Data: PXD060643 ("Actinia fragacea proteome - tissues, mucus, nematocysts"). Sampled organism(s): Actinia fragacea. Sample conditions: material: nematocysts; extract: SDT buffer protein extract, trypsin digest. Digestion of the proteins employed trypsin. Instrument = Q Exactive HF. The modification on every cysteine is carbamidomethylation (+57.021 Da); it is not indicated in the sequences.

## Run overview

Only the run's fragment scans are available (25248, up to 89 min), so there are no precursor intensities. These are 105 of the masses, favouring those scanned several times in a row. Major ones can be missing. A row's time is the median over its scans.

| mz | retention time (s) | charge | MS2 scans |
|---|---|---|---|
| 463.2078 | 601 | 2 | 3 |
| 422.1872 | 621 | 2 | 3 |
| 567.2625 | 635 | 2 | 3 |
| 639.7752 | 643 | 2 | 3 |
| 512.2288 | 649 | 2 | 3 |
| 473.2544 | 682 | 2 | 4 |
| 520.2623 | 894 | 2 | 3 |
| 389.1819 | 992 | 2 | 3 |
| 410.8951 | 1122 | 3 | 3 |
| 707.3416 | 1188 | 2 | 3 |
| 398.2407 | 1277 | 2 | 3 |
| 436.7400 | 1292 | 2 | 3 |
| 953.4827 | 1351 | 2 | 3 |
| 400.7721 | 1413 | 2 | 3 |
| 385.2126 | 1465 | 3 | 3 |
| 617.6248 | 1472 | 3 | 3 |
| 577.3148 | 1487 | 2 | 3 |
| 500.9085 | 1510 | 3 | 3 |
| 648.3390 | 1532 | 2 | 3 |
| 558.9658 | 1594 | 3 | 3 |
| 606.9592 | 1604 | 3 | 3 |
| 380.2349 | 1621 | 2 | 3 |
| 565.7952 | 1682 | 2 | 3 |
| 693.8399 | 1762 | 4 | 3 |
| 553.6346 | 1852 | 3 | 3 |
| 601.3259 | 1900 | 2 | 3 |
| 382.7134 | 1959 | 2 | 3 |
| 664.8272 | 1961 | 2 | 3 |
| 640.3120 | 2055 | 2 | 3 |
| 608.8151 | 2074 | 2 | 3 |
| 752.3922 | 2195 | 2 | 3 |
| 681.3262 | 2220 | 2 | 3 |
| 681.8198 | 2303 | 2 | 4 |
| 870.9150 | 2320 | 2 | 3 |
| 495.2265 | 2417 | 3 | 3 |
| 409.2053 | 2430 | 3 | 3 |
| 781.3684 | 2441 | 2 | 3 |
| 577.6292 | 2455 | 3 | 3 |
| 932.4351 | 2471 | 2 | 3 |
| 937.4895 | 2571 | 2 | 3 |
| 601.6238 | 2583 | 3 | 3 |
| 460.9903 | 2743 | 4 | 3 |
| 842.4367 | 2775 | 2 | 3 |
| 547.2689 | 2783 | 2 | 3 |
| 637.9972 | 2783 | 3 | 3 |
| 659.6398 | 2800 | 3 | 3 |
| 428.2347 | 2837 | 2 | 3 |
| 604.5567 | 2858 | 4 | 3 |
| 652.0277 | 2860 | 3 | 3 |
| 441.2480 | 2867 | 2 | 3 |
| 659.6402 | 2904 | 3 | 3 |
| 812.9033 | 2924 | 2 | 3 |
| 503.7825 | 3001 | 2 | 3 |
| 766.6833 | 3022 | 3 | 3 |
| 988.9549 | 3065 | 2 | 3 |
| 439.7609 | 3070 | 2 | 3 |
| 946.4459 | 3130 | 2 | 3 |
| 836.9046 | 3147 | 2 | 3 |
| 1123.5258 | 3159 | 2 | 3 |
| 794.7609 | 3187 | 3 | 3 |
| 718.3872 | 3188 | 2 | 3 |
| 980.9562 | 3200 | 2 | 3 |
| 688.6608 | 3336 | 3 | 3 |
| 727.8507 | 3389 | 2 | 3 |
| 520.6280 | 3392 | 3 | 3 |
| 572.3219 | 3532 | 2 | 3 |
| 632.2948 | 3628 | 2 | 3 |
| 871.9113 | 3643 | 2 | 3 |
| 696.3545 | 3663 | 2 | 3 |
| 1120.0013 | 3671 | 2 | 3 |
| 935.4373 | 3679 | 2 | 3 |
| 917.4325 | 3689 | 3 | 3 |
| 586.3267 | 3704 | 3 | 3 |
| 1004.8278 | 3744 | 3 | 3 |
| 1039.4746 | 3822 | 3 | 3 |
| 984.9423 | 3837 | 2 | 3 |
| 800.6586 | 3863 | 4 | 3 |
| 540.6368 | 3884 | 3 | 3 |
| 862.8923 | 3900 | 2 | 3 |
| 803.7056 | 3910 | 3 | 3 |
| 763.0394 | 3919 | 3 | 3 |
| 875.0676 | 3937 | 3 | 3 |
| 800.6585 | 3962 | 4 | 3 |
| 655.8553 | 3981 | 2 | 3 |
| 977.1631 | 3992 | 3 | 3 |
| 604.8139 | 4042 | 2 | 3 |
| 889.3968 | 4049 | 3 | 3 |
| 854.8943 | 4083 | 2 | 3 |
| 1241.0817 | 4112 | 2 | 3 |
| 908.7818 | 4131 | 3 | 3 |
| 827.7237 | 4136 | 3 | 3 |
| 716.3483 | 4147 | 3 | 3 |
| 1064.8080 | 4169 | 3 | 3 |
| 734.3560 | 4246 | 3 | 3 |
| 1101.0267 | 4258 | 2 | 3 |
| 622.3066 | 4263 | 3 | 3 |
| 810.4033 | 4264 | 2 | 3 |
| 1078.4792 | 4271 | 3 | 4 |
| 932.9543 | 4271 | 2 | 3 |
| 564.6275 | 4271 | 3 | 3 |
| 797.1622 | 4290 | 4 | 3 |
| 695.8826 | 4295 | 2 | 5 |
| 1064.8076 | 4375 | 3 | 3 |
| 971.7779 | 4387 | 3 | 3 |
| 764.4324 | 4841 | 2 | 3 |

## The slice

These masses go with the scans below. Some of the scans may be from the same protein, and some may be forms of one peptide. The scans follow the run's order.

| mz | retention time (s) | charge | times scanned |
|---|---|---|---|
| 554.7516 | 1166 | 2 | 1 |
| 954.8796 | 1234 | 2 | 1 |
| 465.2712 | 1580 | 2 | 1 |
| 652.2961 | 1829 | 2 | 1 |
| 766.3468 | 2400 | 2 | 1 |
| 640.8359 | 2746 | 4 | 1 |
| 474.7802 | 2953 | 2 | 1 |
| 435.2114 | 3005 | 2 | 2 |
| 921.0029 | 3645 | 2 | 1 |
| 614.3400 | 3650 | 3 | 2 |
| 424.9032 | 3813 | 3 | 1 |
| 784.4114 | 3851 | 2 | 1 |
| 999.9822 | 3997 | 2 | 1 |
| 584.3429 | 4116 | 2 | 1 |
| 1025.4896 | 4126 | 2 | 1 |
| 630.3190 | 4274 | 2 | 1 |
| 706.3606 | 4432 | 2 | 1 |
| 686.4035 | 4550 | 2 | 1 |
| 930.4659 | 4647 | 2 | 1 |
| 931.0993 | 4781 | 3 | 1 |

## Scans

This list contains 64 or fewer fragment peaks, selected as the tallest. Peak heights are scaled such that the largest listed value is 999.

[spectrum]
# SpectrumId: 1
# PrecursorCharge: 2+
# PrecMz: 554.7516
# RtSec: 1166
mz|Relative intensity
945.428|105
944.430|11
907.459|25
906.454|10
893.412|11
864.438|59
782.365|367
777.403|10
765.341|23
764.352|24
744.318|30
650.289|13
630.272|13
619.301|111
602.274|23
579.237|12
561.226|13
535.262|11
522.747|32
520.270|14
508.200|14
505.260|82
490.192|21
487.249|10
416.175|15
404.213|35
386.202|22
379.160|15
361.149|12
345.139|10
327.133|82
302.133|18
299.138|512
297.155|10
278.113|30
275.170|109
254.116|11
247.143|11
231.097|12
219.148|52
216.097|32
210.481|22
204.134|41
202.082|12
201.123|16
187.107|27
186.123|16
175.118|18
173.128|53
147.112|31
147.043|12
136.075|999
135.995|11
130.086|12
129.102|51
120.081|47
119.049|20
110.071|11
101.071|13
Interpretation: YYYNTEAGK
How sure: secure, 99%
Source protein: Actinia tenebrosa protease inhibitors (A0A6P8HC43, Actinia tenebrosa)
Explained peaks:
y1-H2O 129.102
y1-NH3 130.086
imm(Y) 136.075
y1 147.112
y2-H2O 186.123
y2-NH3 187.107
y2 204.134
int(NT) 216.097
int(TE) 231.097
y3 275.170
int(YN) 278.113
a2 299.138
int(TEA) 302.133
b2 327.133
int(NTE) 345.139
int(YNT-H2O) 361.149
int(YNT) 379.160
y4-H2O 386.202
y4 404.213
int(NTEA) 416.175
y5-H2O 487.249
b3 490.192
y5 505.260
int(YNTE) 508.200
y6-NH3 602.274
y6 619.301
y7-H2O 764.352
y7-NH3 765.341
y7 782.365
y8 945.428

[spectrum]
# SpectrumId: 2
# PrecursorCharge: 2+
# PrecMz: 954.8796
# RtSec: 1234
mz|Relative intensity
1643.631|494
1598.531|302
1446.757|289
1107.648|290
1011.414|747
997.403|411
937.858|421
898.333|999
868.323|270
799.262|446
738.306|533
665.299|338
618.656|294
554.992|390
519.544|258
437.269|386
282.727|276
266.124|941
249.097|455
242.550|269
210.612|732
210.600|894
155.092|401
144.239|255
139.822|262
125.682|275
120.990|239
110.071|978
Interpretation: HQCEEDLVCSCTNEK
How sure: probable, 90%
Source protein: H/ACA ribonucleoprotein complex subunit (LOC116299008, A0A6P8I4J1, Actinia tenebrosa)
Explained peaks:
imm(H) 110.071
b2-NH3 249.097
b2 266.124
y6 738.306
b6 799.262
y7 898.333
y8 997.403
b8 1011.414
y13 1643.631

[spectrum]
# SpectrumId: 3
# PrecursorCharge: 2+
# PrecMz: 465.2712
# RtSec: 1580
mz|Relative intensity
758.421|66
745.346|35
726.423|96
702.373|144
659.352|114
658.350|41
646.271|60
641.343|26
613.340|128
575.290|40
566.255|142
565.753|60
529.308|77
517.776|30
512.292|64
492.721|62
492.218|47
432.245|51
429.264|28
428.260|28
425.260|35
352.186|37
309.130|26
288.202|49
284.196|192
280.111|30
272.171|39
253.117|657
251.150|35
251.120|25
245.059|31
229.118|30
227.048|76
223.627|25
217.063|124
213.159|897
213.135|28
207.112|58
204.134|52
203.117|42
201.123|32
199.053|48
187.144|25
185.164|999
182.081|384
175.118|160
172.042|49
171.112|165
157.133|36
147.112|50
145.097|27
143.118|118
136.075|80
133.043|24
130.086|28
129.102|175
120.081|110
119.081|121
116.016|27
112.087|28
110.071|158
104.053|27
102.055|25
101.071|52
Interpretation: unassigned

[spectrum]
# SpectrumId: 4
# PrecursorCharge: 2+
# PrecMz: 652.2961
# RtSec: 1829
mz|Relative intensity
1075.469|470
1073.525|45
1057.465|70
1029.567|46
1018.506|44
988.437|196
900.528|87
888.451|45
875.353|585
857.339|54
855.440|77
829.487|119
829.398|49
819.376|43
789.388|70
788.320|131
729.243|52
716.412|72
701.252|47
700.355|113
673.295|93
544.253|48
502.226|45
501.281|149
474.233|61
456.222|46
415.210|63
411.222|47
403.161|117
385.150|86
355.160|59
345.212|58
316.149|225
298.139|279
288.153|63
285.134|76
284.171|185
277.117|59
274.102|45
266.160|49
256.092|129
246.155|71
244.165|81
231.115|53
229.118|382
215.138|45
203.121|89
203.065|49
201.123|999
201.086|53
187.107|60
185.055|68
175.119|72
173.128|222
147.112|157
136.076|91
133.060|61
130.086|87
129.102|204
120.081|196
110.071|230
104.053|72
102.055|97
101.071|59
Interpretation: DLSLSDEEMHK
How sure: secure, 99%
Source protein: Uncharacterized protein LOC116292849 (LOC116292849, A0A6P8HTP1, Actinia tenebrosa)
Explained peaks:
imm(E) 102.055
imm(M) 104.053
imm(H) 110.071
y1-H2O 129.102
y1-NH3 130.086
y1 147.112
int(SD-H2O) 185.055
a2 201.123
int(SD) 203.065
b2 229.118
y2-H2O 266.160
y2 284.171
a3 288.153
b3-H2O 298.139
b3 316.149
b4-H2O 411.222
y3 415.210
y4 544.253
y5 673.295
y6 788.320
y7-H2O 857.339
y7 875.353
y8 988.437
y9-H2O 1057.465
y9 1075.469

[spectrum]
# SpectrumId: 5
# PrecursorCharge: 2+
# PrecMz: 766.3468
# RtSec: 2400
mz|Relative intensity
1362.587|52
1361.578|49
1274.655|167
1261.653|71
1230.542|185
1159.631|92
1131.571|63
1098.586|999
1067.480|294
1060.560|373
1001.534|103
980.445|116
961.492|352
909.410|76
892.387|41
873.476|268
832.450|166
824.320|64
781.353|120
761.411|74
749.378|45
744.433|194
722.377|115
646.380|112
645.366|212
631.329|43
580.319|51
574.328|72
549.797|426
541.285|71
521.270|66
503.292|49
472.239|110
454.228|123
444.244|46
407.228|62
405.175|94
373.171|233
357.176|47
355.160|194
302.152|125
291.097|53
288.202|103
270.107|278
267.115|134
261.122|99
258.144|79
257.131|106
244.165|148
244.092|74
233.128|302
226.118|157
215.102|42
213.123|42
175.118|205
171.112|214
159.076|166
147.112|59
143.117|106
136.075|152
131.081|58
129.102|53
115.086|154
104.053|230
Interpretation: VAMYSAQMENYPK
How sure: secure, 99%
Source protein: Alpha-soluble NSF attachment protein-like (LOC116298444, A0A6P8IBE6, Actinia tenebrosa)
Explained peaks:
imm(M) 104.053
y1-H2O 129.102
imm(Y) 136.075
a2 143.117
y1 147.112
b2 171.112
y2 244.165
b3 302.152
y3 407.228
y4 521.270
y6 781.353
y7-NH3 892.387
y7 909.410
y8 980.445
y9 1067.480
y10 1230.542
y11 1361.578
y11 isotope 1362.587
Apparently also in the isolation window: GDPYPQEVAATVQR, 2+, precursor 765.88. Ions: y1 175.118, b3 270.107, y4 503.292, y5 574.328, y6 645.366, y7 744.433, y8 873.476, y9 1001.534, y10 1098.586, y11 1261.653

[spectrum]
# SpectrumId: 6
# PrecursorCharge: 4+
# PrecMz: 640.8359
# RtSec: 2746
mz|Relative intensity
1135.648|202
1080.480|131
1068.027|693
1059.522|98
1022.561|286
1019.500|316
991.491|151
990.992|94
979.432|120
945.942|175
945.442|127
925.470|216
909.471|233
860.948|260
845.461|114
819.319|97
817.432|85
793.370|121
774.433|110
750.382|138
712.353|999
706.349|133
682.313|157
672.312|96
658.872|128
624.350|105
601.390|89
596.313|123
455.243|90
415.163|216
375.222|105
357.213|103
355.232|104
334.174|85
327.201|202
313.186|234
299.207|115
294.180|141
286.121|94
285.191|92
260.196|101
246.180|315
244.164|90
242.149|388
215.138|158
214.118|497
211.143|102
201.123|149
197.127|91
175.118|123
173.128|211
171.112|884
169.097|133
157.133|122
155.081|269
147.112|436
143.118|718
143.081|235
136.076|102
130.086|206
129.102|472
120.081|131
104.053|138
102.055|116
Interpretation: VAAALPGMESTTDKTNKEDLIEVK
How sure: secure, 99%
Source protein: Ras-related protein Rab-6A isoform X2 (LOC116300301, A0A6P8I8V4, Actinia tenebrosa)
Explained peaks:
imm(E) 102.055
imm(M) 104.053
y1-H2O 129.102
y1-NH3 130.086
int(AA) 143.081
a2 143.118
y1 147.112
int(PG) 155.081
b2 171.112
int(LP) 211.143
int(AAA) 214.118
b3 242.149
y2 246.180
a4 285.191
int(PGM) 286.121
b4 313.186
int(AAAL) 327.201
y3-H2O 357.213
y3 375.222
int(PGME) 415.163
y5 601.390
y11++ 658.872
y19+++ 712.353
y14++ 817.432
y7 845.461
y15++ 860.948
y16++ 925.470
y17++ 990.992
y17++ isotope 991.491
y18++ 1019.500
y19-NH3++ 1059.522
y19++ 1068.027
Apparently also in the isolation window: RVPQDAIELLK, 2+, precursor 641.38. Ions: y2 260.196, b5 596.313, b8 909.471, b9 1022.561, b10 1135.648

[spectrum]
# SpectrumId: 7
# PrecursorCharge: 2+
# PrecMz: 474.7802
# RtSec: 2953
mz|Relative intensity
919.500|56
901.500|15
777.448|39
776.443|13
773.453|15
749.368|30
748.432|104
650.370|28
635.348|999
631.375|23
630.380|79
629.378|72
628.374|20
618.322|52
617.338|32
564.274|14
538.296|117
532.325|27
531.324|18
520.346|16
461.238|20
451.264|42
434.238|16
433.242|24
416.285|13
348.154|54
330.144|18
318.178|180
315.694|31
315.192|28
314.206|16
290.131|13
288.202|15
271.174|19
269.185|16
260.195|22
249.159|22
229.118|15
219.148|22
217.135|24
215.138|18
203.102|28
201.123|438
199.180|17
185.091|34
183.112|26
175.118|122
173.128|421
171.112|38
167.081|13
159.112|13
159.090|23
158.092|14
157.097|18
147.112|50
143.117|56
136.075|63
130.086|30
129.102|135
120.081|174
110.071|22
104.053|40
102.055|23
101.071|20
Interpretation: SLIPSYIR
How sure: probable, 95%
Source protein: Ras-related protein Rab-6A isoform X2 (LOC116300301, A0A6P8I8V4, Actinia tenebrosa)
Explained peaks:
imm(Y) 136.075
int(PS-CO) 157.097
y1-NH3 158.092
int(PS-H2O) 167.081
a2 173.128
y1 175.118
b2-H2O 183.112
int(PS) 185.091
b2 201.123
y2-NH3 271.174
y2 288.202
b3 314.206
y5++ 318.178
int(PSY-H2O) 330.144
int(PSY) 348.154
y3-NH3 434.238
y3 451.264
int(IPSY) 461.238
y4 538.296
y5-H2O 617.338
y5-NH3 618.322
y5 635.348
y6 748.432

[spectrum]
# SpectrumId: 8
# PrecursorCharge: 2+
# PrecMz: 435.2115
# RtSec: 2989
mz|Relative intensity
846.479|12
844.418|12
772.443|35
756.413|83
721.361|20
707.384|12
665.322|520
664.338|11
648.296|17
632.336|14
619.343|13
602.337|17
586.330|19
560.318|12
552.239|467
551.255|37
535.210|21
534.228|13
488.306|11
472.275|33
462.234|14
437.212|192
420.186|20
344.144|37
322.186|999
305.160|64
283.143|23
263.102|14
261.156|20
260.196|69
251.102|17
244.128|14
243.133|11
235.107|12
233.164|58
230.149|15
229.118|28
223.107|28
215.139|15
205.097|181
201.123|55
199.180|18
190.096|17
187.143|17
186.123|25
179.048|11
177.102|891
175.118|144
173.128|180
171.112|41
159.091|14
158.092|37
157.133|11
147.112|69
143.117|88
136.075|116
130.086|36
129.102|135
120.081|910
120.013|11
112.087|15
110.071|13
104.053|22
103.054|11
Interpretation: GFIDDFR
How sure: secure, 99%
Source protein: Uncharacterized protein LOC116289442 (LOC116289442, A0A6P8H761, Actinia tenebrosa)
Explained peaks:
imm(R-NH3) 112.087
imm(F) 120.081
y1-NH3 158.092
y1 175.118
a2 177.102
int(ID-CO) 201.123
b2 205.097
int(ID) 229.118
int(DF-CO) 235.107
int(DF) 263.102
y2-NH3 305.160
y2 322.186
int(IDD) 344.144
y3-NH3 420.186
y3 437.212
y4-H2O 534.228
y4-NH3 535.210
y4 552.239
y5-NH3 648.296
y5 665.322

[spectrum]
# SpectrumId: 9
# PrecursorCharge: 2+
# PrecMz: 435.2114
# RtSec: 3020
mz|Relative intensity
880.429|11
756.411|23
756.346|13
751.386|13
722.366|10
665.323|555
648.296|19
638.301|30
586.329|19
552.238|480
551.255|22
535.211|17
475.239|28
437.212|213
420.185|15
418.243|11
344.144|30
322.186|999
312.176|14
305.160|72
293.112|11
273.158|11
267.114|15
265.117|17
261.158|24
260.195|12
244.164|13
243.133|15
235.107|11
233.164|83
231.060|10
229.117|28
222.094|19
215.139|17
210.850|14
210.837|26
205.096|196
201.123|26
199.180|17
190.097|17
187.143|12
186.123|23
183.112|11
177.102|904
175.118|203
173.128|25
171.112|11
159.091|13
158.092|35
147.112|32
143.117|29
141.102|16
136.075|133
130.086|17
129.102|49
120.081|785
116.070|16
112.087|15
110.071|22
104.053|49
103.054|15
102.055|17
Same precursor as scan 8. The peaks in common include scan 8's b2, y1, y2, y3, y4 and y5.
Interpretation: GFIDDFR
How sure: secure, 99%
Source protein: Uncharacterized protein LOC116289442 (LOC116289442, A0A6P8H761, Actinia tenebrosa)
Explained peaks:
imm(R-NH3) 112.087
imm(F) 120.081
y1-NH3 158.092
y1 175.118
a2 177.102
int(ID-CO) 201.123
b2 205.096
int(ID) 229.117
int(DD) 231.060
int(FI-CO) 233.164
int(FI) 261.158
y2-NH3 305.160
y2 322.186
int(IDD) 344.144
y3-NH3 420.185
y3 437.212
y4-NH3 535.211
y4 552.238
y5-NH3 648.296
y5 665.323

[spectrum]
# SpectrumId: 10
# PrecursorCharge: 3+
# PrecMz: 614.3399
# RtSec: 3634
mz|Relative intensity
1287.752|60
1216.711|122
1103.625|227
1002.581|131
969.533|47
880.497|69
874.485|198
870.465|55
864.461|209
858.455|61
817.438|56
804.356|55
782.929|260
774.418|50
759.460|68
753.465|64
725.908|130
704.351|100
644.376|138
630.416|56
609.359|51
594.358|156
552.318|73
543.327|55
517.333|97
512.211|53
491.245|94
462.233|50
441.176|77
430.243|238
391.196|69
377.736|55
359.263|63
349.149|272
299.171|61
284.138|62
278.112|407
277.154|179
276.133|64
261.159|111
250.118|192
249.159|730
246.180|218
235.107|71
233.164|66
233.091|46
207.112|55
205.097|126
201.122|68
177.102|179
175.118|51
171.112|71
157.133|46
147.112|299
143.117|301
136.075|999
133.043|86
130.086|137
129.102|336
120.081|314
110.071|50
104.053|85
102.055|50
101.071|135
Interpretation: IYNYALTKDEISALVK
How sure: secure, 99%
Source protein: Uncharacterized protein LOC116289442 (LOC116289442, A0A6P8H761, Actinia tenebrosa)
Explained peaks:
imm(E) 102.055
y1-H2O 129.102
y1-NH3 130.086
imm(Y) 136.075
y1 147.112
int(IS) 201.122
int(YA-CO) 207.112
int(YA) 235.107
y2 246.180
a2 249.159
int(YN-CO) 250.118
b2 277.154
int(YN) 278.112
int(NYA) 349.149
y3 359.263
b3 391.196
int(YNY) 441.176
int(NYAL) 462.233
int(YNYA) 512.211
y5 517.333
y10++ 552.318
y6 630.416
y12++ 644.376
y13++ 725.908
y7 759.460
y14-NH3++ 774.418
y14++ 782.929
y15++ 864.461
y8 874.485
y9 1002.581
y10 1103.625
y11 1216.711
y12 1287.752

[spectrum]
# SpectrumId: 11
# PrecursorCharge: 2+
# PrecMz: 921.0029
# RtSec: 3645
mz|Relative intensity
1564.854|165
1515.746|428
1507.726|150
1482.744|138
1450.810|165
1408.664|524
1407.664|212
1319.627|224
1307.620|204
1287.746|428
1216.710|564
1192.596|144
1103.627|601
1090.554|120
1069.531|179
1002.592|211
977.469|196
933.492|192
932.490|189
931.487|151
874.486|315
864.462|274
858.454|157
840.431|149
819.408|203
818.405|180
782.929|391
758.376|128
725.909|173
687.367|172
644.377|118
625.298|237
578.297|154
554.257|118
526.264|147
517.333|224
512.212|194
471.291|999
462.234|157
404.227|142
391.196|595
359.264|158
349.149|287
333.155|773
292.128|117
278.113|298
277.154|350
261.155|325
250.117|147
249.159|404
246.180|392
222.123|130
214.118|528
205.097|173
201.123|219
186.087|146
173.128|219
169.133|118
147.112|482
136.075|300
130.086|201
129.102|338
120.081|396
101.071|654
The same neutral mass as scan 10, at another charge and at about the same time. Shared peaks include that scan's y8, y10, y11, y12, y12++, y13++, y14++ and y15++.
Interpretation: IYNYALTKDEISALVK
How sure: secure, 99%
Source protein: Uncharacterized protein LOC116289442 (LOC116289442, A0A6P8H761, Actinia tenebrosa)
Explained peaks:
y1-H2O 129.102
y1-NH3 130.086
imm(Y) 136.075
y1 147.112
y2 246.180
a2 249.159
b2 277.154
int(NYA) 349.149
y3 359.264
b3 391.196
int(NYAL) 462.234
int(YNYA) 512.212
y5 517.333
a4 526.264
b4 554.257
b5 625.298
y12++ 644.377
y13++ 725.909
y14++ 782.929
y15++ 864.462
y8 874.486
y10 1103.627
y11 1216.710
y12 1287.746
y13 1450.810
b13 1482.744
y14 1564.854
Apparently also in the isolation window: FGQVTDCVLMTDPINK, 2+, precursor 919.44. Ions: b2 205.097, y2 261.155, b3 333.155, y4 471.291, y6 687.367, y7 818.405, y8 931.487

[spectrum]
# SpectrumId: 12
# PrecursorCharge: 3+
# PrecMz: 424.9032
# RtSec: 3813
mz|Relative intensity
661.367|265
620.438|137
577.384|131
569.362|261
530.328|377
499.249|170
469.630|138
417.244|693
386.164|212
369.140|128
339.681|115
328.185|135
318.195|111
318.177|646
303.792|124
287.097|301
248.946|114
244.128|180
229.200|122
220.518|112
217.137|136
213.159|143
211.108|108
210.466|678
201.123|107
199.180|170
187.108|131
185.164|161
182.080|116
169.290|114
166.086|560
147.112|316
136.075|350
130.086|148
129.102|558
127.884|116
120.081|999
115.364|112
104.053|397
Interpretation: GNDVIIMLVGNK
How sure: secure, 99%
Source protein: Ras-related protein Rab-6A isoform X2 (LOC116300301, A0A6P8I8V4, Actinia tenebrosa)
Explained peaks:
imm(M) 104.053
y1-H2O 129.102
y1-NH3 130.086
y1 147.112
y2-NH3 244.128
b3 287.097
y3 318.177
int(DVI) 328.185
b4-NH3 369.140
b4 386.164
y4 417.244
b5 499.249
y5 530.328
y6 661.367

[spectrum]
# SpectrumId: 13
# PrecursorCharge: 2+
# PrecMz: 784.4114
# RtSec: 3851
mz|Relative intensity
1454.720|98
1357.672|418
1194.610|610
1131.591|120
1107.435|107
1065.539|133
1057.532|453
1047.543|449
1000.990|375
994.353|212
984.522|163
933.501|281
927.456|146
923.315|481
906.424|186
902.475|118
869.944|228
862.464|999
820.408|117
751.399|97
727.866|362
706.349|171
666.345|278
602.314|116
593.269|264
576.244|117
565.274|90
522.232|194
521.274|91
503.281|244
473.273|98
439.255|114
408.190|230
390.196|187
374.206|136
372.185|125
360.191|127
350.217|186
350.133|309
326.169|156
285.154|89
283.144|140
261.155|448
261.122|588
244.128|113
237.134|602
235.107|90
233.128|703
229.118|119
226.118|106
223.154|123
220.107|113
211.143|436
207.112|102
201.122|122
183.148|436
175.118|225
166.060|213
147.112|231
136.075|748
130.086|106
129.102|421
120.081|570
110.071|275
Interpretation: IPYFNAPVYLENK
How sure: secure, 99%
Source protein: H/ACA ribonucleoprotein complex subunit (LOC116299008, A0A6P8I4J1, Actinia tenebrosa)
Explained peaks:
imm(F) 120.081
y1-H2O 129.102
y1-NH3 130.086
imm(Y) 136.075
y1 147.112
a2 183.148
b2 211.143
int(PY-CO) 233.128
y2-NH3 244.128
int(PY) 261.122
y2 261.155
int(PVY) 360.191
y3-H2O 372.185
b3 374.206
y3 390.196
int(PYF) 408.190
int(PVYL) 473.273
y4 503.281
b4 521.274
int(PYFN) 522.232
int(PYFNA) 593.269
int(PVYLE) 602.314
y5 666.345
b6 706.349
y12++ 727.866
y7 862.464
b8 902.475
y8 933.501
y9 1047.543
b9 1065.539
y10 1194.610
y11 1357.672
y12 1454.720

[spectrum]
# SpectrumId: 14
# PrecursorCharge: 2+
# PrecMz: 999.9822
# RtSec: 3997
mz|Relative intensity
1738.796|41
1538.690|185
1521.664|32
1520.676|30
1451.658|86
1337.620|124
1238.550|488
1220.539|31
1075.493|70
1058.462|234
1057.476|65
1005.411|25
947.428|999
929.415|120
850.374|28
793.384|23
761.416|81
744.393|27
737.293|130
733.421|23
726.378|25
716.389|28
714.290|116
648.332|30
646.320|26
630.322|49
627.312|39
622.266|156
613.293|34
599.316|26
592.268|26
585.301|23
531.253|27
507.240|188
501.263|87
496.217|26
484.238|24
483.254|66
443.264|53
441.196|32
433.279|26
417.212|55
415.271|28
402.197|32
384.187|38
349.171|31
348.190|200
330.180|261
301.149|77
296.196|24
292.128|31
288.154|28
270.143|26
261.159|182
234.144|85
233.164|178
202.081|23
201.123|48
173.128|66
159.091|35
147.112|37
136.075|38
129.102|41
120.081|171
Interpretation: FLSISNVYQPLDDGTDSK
How sure: secure, 99%
Source protein: Rab GDP dissociation inhibitor (LOC116298195, A0A6P8IC16, Actinia tenebrosa)
Explained peaks:
imm(F) 120.081
y1-H2O 129.102
imm(Y) 136.075
y1 147.112
int(LS-CO) 173.128
int(LS) 201.123
int(SN) 202.081
a2 233.164
y2 234.144
b2 261.159
int(SIS-H2O) 270.143
int(SIS) 288.154
int(YQ) 292.128
int(SNV) 301.149
b3-H2O 330.180
b3 348.190
y3 349.171
int(SISN) 402.197
int(PLDD) 441.196
b4-H2O 443.264
y5 507.240
y6 622.266
a7 733.421
y7 737.293
b7-NH3 744.393
b7 761.416
y8 850.374
y9-H2O 929.415
y9 947.428
y10-H2O 1057.476
y10-NH3 1058.462
y10 1075.493
y11-H2O 1220.539
y11 1238.550
y12 1337.620
y13 1451.658
y14-H2O 1520.676
y14-NH3 1521.664
y14 1538.690
y16 1738.796

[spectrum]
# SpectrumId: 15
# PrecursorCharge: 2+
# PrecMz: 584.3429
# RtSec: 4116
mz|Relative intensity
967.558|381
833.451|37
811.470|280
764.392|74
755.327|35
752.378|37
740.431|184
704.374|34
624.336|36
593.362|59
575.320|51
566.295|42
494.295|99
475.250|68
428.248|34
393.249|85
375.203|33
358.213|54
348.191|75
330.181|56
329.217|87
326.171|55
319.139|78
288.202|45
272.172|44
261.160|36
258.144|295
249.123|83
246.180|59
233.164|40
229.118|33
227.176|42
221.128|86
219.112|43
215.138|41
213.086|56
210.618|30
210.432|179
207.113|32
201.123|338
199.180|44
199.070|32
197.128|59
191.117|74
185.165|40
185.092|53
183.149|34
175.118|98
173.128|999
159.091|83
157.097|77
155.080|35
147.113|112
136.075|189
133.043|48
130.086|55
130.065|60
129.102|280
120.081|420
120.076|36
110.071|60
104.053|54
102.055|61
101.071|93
Interpretation: SLGVAFVTFVK
How sure: secure, 99%
Source protein: CSC1-like protein 2 isoform X1 (LOC116296501, A0A6P8I6N7, Actinia tenebrosa)
Explained peaks:
imm(F) 120.081
y1-H2O 129.102
y1-NH3 130.086
y1 147.113
int(GV) 157.097
a2 173.128
int(AF-CO) 191.117
b2 201.123
int(AF) 219.112
int(TF-CO) 221.128
y2 246.180
int(TF) 249.123
b3 258.144
int(FVT-H2O) 330.181
int(FVT) 348.191
int(GVAF) 375.203
y3 393.249
b5 428.248
y4 494.295
b6 575.320
y5 593.362
y6 740.431
y7 811.470
y9 967.558

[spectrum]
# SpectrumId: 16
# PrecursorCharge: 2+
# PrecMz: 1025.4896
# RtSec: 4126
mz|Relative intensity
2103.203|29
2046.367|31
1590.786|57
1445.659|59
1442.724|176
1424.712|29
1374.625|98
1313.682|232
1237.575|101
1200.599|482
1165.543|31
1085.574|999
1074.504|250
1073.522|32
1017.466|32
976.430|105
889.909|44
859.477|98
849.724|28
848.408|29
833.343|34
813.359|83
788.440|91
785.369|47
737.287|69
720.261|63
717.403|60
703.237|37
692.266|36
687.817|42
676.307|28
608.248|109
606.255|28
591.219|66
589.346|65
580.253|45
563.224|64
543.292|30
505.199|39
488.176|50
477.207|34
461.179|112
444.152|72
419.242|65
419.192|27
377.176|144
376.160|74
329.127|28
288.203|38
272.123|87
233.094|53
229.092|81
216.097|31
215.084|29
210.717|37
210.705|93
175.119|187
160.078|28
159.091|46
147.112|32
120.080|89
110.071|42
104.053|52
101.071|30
Interpretation: no confident match

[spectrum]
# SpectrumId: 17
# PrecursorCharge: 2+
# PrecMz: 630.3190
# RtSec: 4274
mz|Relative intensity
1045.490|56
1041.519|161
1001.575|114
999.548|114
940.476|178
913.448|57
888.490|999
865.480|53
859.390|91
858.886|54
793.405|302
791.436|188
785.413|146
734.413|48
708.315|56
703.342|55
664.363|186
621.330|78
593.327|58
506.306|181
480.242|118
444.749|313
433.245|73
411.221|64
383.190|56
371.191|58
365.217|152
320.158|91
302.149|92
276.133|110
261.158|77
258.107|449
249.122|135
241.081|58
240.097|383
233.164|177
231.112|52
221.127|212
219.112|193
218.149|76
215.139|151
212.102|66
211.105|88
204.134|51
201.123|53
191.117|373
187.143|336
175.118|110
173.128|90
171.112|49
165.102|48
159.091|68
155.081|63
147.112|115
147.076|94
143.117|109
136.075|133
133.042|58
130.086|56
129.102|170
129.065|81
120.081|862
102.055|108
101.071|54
Interpretation: AFTFEALDFAK
How sure: secure, 99%
Source protein: Regulator of microtubule dynamics protein 1 (LOC116297262, A0A6P8I9I8, Actinia tenebrosa)
Explained peaks:
imm(E) 102.055
imm(F) 120.081
y1-H2O 129.102
y1-NH3 130.086
y1 147.112
a2 191.117
y2-NH3 201.123
y2 218.149
b2 219.112
b3-H2O 302.149
b3 320.158
y3 365.217
y4 480.242
y5 593.327
y6 664.363
y7 793.405
y8 940.476
y9 1041.519

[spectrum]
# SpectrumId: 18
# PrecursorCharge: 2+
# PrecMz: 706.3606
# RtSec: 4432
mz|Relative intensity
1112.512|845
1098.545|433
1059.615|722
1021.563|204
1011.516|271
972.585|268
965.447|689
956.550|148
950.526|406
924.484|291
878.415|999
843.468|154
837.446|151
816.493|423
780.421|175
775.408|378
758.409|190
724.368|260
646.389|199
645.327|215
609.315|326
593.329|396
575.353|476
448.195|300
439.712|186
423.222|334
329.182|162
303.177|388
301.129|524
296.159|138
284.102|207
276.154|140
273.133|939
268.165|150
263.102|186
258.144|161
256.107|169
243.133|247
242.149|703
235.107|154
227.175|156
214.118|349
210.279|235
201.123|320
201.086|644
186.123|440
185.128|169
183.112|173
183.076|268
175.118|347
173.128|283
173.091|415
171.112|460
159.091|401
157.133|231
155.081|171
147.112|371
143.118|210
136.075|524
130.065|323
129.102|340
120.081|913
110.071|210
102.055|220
Interpretation: EALSSSLMGIFEK
How sure: secure, 99%
Source protein: Rab GDP dissociation inhibitor (LOC116298195, A0A6P8IC16, Actinia tenebrosa)
Explained peaks:
a1 102.055
imm(F) 120.081
y1-H2O 129.102
y1 147.112
a2 173.091
b2-H2O 183.076
b2 201.086
y2-H2O 258.144
y2 276.154
b3-H2O 296.159
y3 423.222
y5 593.329
y6 724.368
y7 837.446
y8 924.484
y9 1011.516
y10 1098.545

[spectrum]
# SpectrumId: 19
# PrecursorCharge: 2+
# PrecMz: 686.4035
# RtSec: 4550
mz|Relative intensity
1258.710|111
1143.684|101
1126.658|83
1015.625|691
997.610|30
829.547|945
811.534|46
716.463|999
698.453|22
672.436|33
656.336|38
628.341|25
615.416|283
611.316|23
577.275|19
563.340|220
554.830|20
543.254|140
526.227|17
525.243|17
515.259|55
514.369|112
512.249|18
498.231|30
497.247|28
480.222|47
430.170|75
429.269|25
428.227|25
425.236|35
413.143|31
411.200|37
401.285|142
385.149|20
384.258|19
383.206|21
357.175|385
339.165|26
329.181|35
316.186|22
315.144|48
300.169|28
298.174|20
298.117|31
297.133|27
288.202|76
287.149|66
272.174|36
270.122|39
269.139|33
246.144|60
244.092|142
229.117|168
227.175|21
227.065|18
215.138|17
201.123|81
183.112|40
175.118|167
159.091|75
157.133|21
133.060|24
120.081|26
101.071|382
Interpretation: LDQWLTTILLR
How sure: secure, 99%
Source protein: Alpha-soluble NSF attachment protein-like (LOC116298444, A0A6P8IBE6, Actinia tenebrosa)
Explained peaks:
imm(Q) 101.071
imm(W) 159.091
y1 175.118
a2 201.123
int(LT) 215.138
int(IL) 227.175
b2 229.117
int(DQ) 244.092
int(WL-CO) 272.174
int(QW-CO) 287.149
y2 288.202
int(LTT-H2O) 298.174
int(WL) 300.169
int(QW) 315.144
int(LTT) 316.186
a3 329.181
b3-H2O 339.165
b3 357.175
y3-NH3 384.258
y3 401.285
int(QWL) 428.227
int(LTTI) 429.269
int(DQW) 430.170
y4 514.369
a4 515.259
b4-H2O 525.243
b4-NH3 526.227
b4 543.254
y9-H2O++ 563.340
y5 615.416
a5 628.341
b5 656.336
y6-H2O 698.453
y6 716.463
y7-H2O 811.534
y7 829.547
y8-H2O 997.610
y8 1015.625
y9-NH3 1126.658
y9 1143.684
y10 1258.710

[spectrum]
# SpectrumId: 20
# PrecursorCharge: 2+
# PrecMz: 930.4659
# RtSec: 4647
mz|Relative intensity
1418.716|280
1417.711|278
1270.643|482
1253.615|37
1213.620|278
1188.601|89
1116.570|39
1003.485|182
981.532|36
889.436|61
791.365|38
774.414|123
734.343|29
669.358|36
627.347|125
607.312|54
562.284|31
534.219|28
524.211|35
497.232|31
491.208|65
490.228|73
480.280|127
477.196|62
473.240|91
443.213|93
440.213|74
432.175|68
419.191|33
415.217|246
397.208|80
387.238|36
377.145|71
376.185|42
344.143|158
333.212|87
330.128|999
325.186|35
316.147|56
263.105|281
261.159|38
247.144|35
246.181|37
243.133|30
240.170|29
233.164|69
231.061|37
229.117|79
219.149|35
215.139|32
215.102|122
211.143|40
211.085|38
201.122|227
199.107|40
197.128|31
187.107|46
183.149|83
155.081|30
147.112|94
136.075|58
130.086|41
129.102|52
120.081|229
Interpretation: VDDIFGPINDFFFSVK
How sure: secure, 99%
Source protein: H/ACA ribonucleoprotein complex subunit (LOC116299008, A0A6P8I4J1, Actinia tenebrosa)
Explained peaks:
imm(F) 120.081
y1-H2O 129.102
y1-NH3 130.086
y1 147.112
int(GP) 155.081
int(PI-CO) 183.149
a2 187.107
int(DI-CO) 201.122
int(PI) 211.143
b2 215.102
int(DI) 229.117
int(DD) 231.061
int(IF-CO) 233.164
y2 246.181
int(IF) 261.159
int(PIN) 325.186
b3 330.128
y3 333.212
int(DDI) 344.143
int(DIF) 376.185
int(NDF) 377.145
a4 415.217
int(PIND) 440.213
b4 443.213
y4 480.280
int(INDF) 490.228
int(NDFF) 524.211
y10++ 607.312
y5 627.347
int(PINDFF) 734.343
y6 774.414
y7 889.436
y8 1003.485
y9 1116.570
y10 1213.620
y11-NH3 1253.615
y11 1270.643
y12 1417.711
y12 isotope 1418.716

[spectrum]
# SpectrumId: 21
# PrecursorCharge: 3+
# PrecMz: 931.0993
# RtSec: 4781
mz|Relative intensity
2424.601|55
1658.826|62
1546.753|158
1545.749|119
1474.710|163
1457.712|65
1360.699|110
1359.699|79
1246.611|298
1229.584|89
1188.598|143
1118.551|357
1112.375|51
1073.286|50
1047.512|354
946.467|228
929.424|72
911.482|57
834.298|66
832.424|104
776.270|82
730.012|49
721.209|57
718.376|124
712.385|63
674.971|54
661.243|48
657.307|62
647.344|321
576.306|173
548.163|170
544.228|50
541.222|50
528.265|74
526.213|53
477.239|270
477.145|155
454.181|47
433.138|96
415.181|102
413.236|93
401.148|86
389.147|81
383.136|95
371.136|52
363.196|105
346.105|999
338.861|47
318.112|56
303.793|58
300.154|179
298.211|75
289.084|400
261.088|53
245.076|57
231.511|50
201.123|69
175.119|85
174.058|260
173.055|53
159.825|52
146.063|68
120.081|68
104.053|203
Interpretation: [Acetyl]-MDGMEDLDALLADLQATNNAAVNSTR
How sure: secure, 99%
Source protein: Paxillin-like isoform X1 (LOC116305734, A0A6P8J055, Actinia tenebrosa)
Explained peaks:
imm(M) 104.053
a1 146.063
int(DG) 173.055
b1 174.058
y1 175.119
int(ED) 245.076
a2 261.088
b2 289.084
int(ALL) 298.211
int(LDA) 300.154
a3 318.112
b3 346.105
y3 363.196
int(LDAL) 413.236
int(DLDA) 415.181
int(DGME) 433.138
b4 477.145
y4 477.239
y5 576.306
y6 647.344
y7 718.376
b6 721.209
y8 832.424
b7 834.298
y9 946.467
y10 1047.512
y11 1118.551
y12-NH3 1229.584
y12 1246.611
y13 1359.699
y13 isotope 1360.699
y14 1474.710
y15 1545.749
y15 isotope 1546.753
y16 1658.826

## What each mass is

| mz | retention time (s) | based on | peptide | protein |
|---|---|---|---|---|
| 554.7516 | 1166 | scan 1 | YYYNTEAGK | Actinia tenebrosa protease inhibitors (A0A6P8HC43) |
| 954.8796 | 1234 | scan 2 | HQCEEDLVCSCTNEK | H/ACA ribonucleoprotein complex subunit (A0A6P8I4J1) |
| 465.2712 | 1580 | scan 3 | unlabelled | - |
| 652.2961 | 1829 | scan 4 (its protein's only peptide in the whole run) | DLSLSDEEMHK | Uncharacterized protein LOC116292849 (A0A6P8HTP1) (rests on one peptide) |
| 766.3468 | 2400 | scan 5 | VAMYSAQMENYPK | Alpha-soluble NSF attachment protein-like (A0A6P8IBE6) |
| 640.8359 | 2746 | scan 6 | VAAALPGMESTTDKTNKEDLIEVK | Ras-related protein Rab-6A isoform X2 (A0A6P8I8V4) |
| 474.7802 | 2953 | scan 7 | SLIPSYIR | Ras-related protein Rab-6A isoform X2 (A0A6P8I8V4) |
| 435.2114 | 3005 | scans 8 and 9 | GFIDDFR | Uncharacterized protein LOC116289442 (A0A6P8H761) |
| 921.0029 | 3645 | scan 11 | IYNYALTKDEISALVK | Uncharacterized protein LOC116289442 (A0A6P8H761) |
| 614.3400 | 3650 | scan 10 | IYNYALTKDEISALVK | Uncharacterized protein LOC116289442 (A0A6P8H761) |
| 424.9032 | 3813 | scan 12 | GNDVIIMLVGNK | Ras-related protein Rab-6A isoform X2 (A0A6P8I8V4) |
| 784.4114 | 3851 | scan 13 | IPYFNAPVYLENK | H/ACA ribonucleoprotein complex subunit (A0A6P8I4J1) |
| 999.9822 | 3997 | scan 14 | FLSISNVYQPLDDGTDSK | Rab GDP dissociation inhibitor (A0A6P8IC16) |
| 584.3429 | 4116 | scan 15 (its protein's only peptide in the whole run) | SLGVAFVTFVK | CSC1-like protein 2 isoform X1 (A0A6P8I6N7) (rests on one peptide) |
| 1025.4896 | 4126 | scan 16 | unlabelled | - |
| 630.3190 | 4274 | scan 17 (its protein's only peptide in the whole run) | AFTFEALDFAK | Regulator of microtubule dynamics protein 1 (A0A6P8I9I8) (rests on one peptide) |
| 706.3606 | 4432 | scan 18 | EALSSSLMGIFEK | Rab GDP dissociation inhibitor (A0A6P8IC16) |
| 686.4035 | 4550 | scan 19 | LDQWLTTILLR | Alpha-soluble NSF attachment protein-like (A0A6P8IBE6) |
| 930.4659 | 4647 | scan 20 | VDDIFGPINDFFFSVK | H/ACA ribonucleoprotein complex subunit (A0A6P8I4J1) |
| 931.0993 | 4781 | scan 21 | [Acetyl]-MDGMEDLDALLADLQATNNAAVNSTR | Paxillin-like isoform X1 (A0A6P8J055) |

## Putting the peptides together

- Scans 2, 13 and 20: 3 peptides of H/ACA ribonucleoprotein complex subunit (LOC116299008, A0A6P8I4J1, Actinia tenebrosa). These scans cover residues 54-81 and 87-102 of its 197 residues.
- Scans 5 and 19: 2 peptides of Alpha-soluble NSF attachment protein-like (LOC116298444, A0A6P8IBE6, Actinia tenebrosa). These scans cover residues 169-181 and 273-283 of its 295 residues.
- Scans 6, 7 and 12: 3 peptides of Ras-related protein Rab-6A isoform X2 (LOC116300301, A0A6P8I8V4, Actinia tenebrosa). These scans cover residues 75-82, 114-125 and 168-191 of its 208 residues.
- Scans 8, 9, 10 and 11: 2 peptides of Uncharacterized protein LOC116289442 (LOC116289442, A0A6P8H761, Actinia tenebrosa). These scans cover residues 227-249 of its 320 residues.
- Scans 14 and 18: 2 peptides of Rab GDP dissociation inhibitor (LOC116298195, A0A6P8IC16, Actinia tenebrosa). These scans cover residues 125-137 and 379-396 of its 441 residues.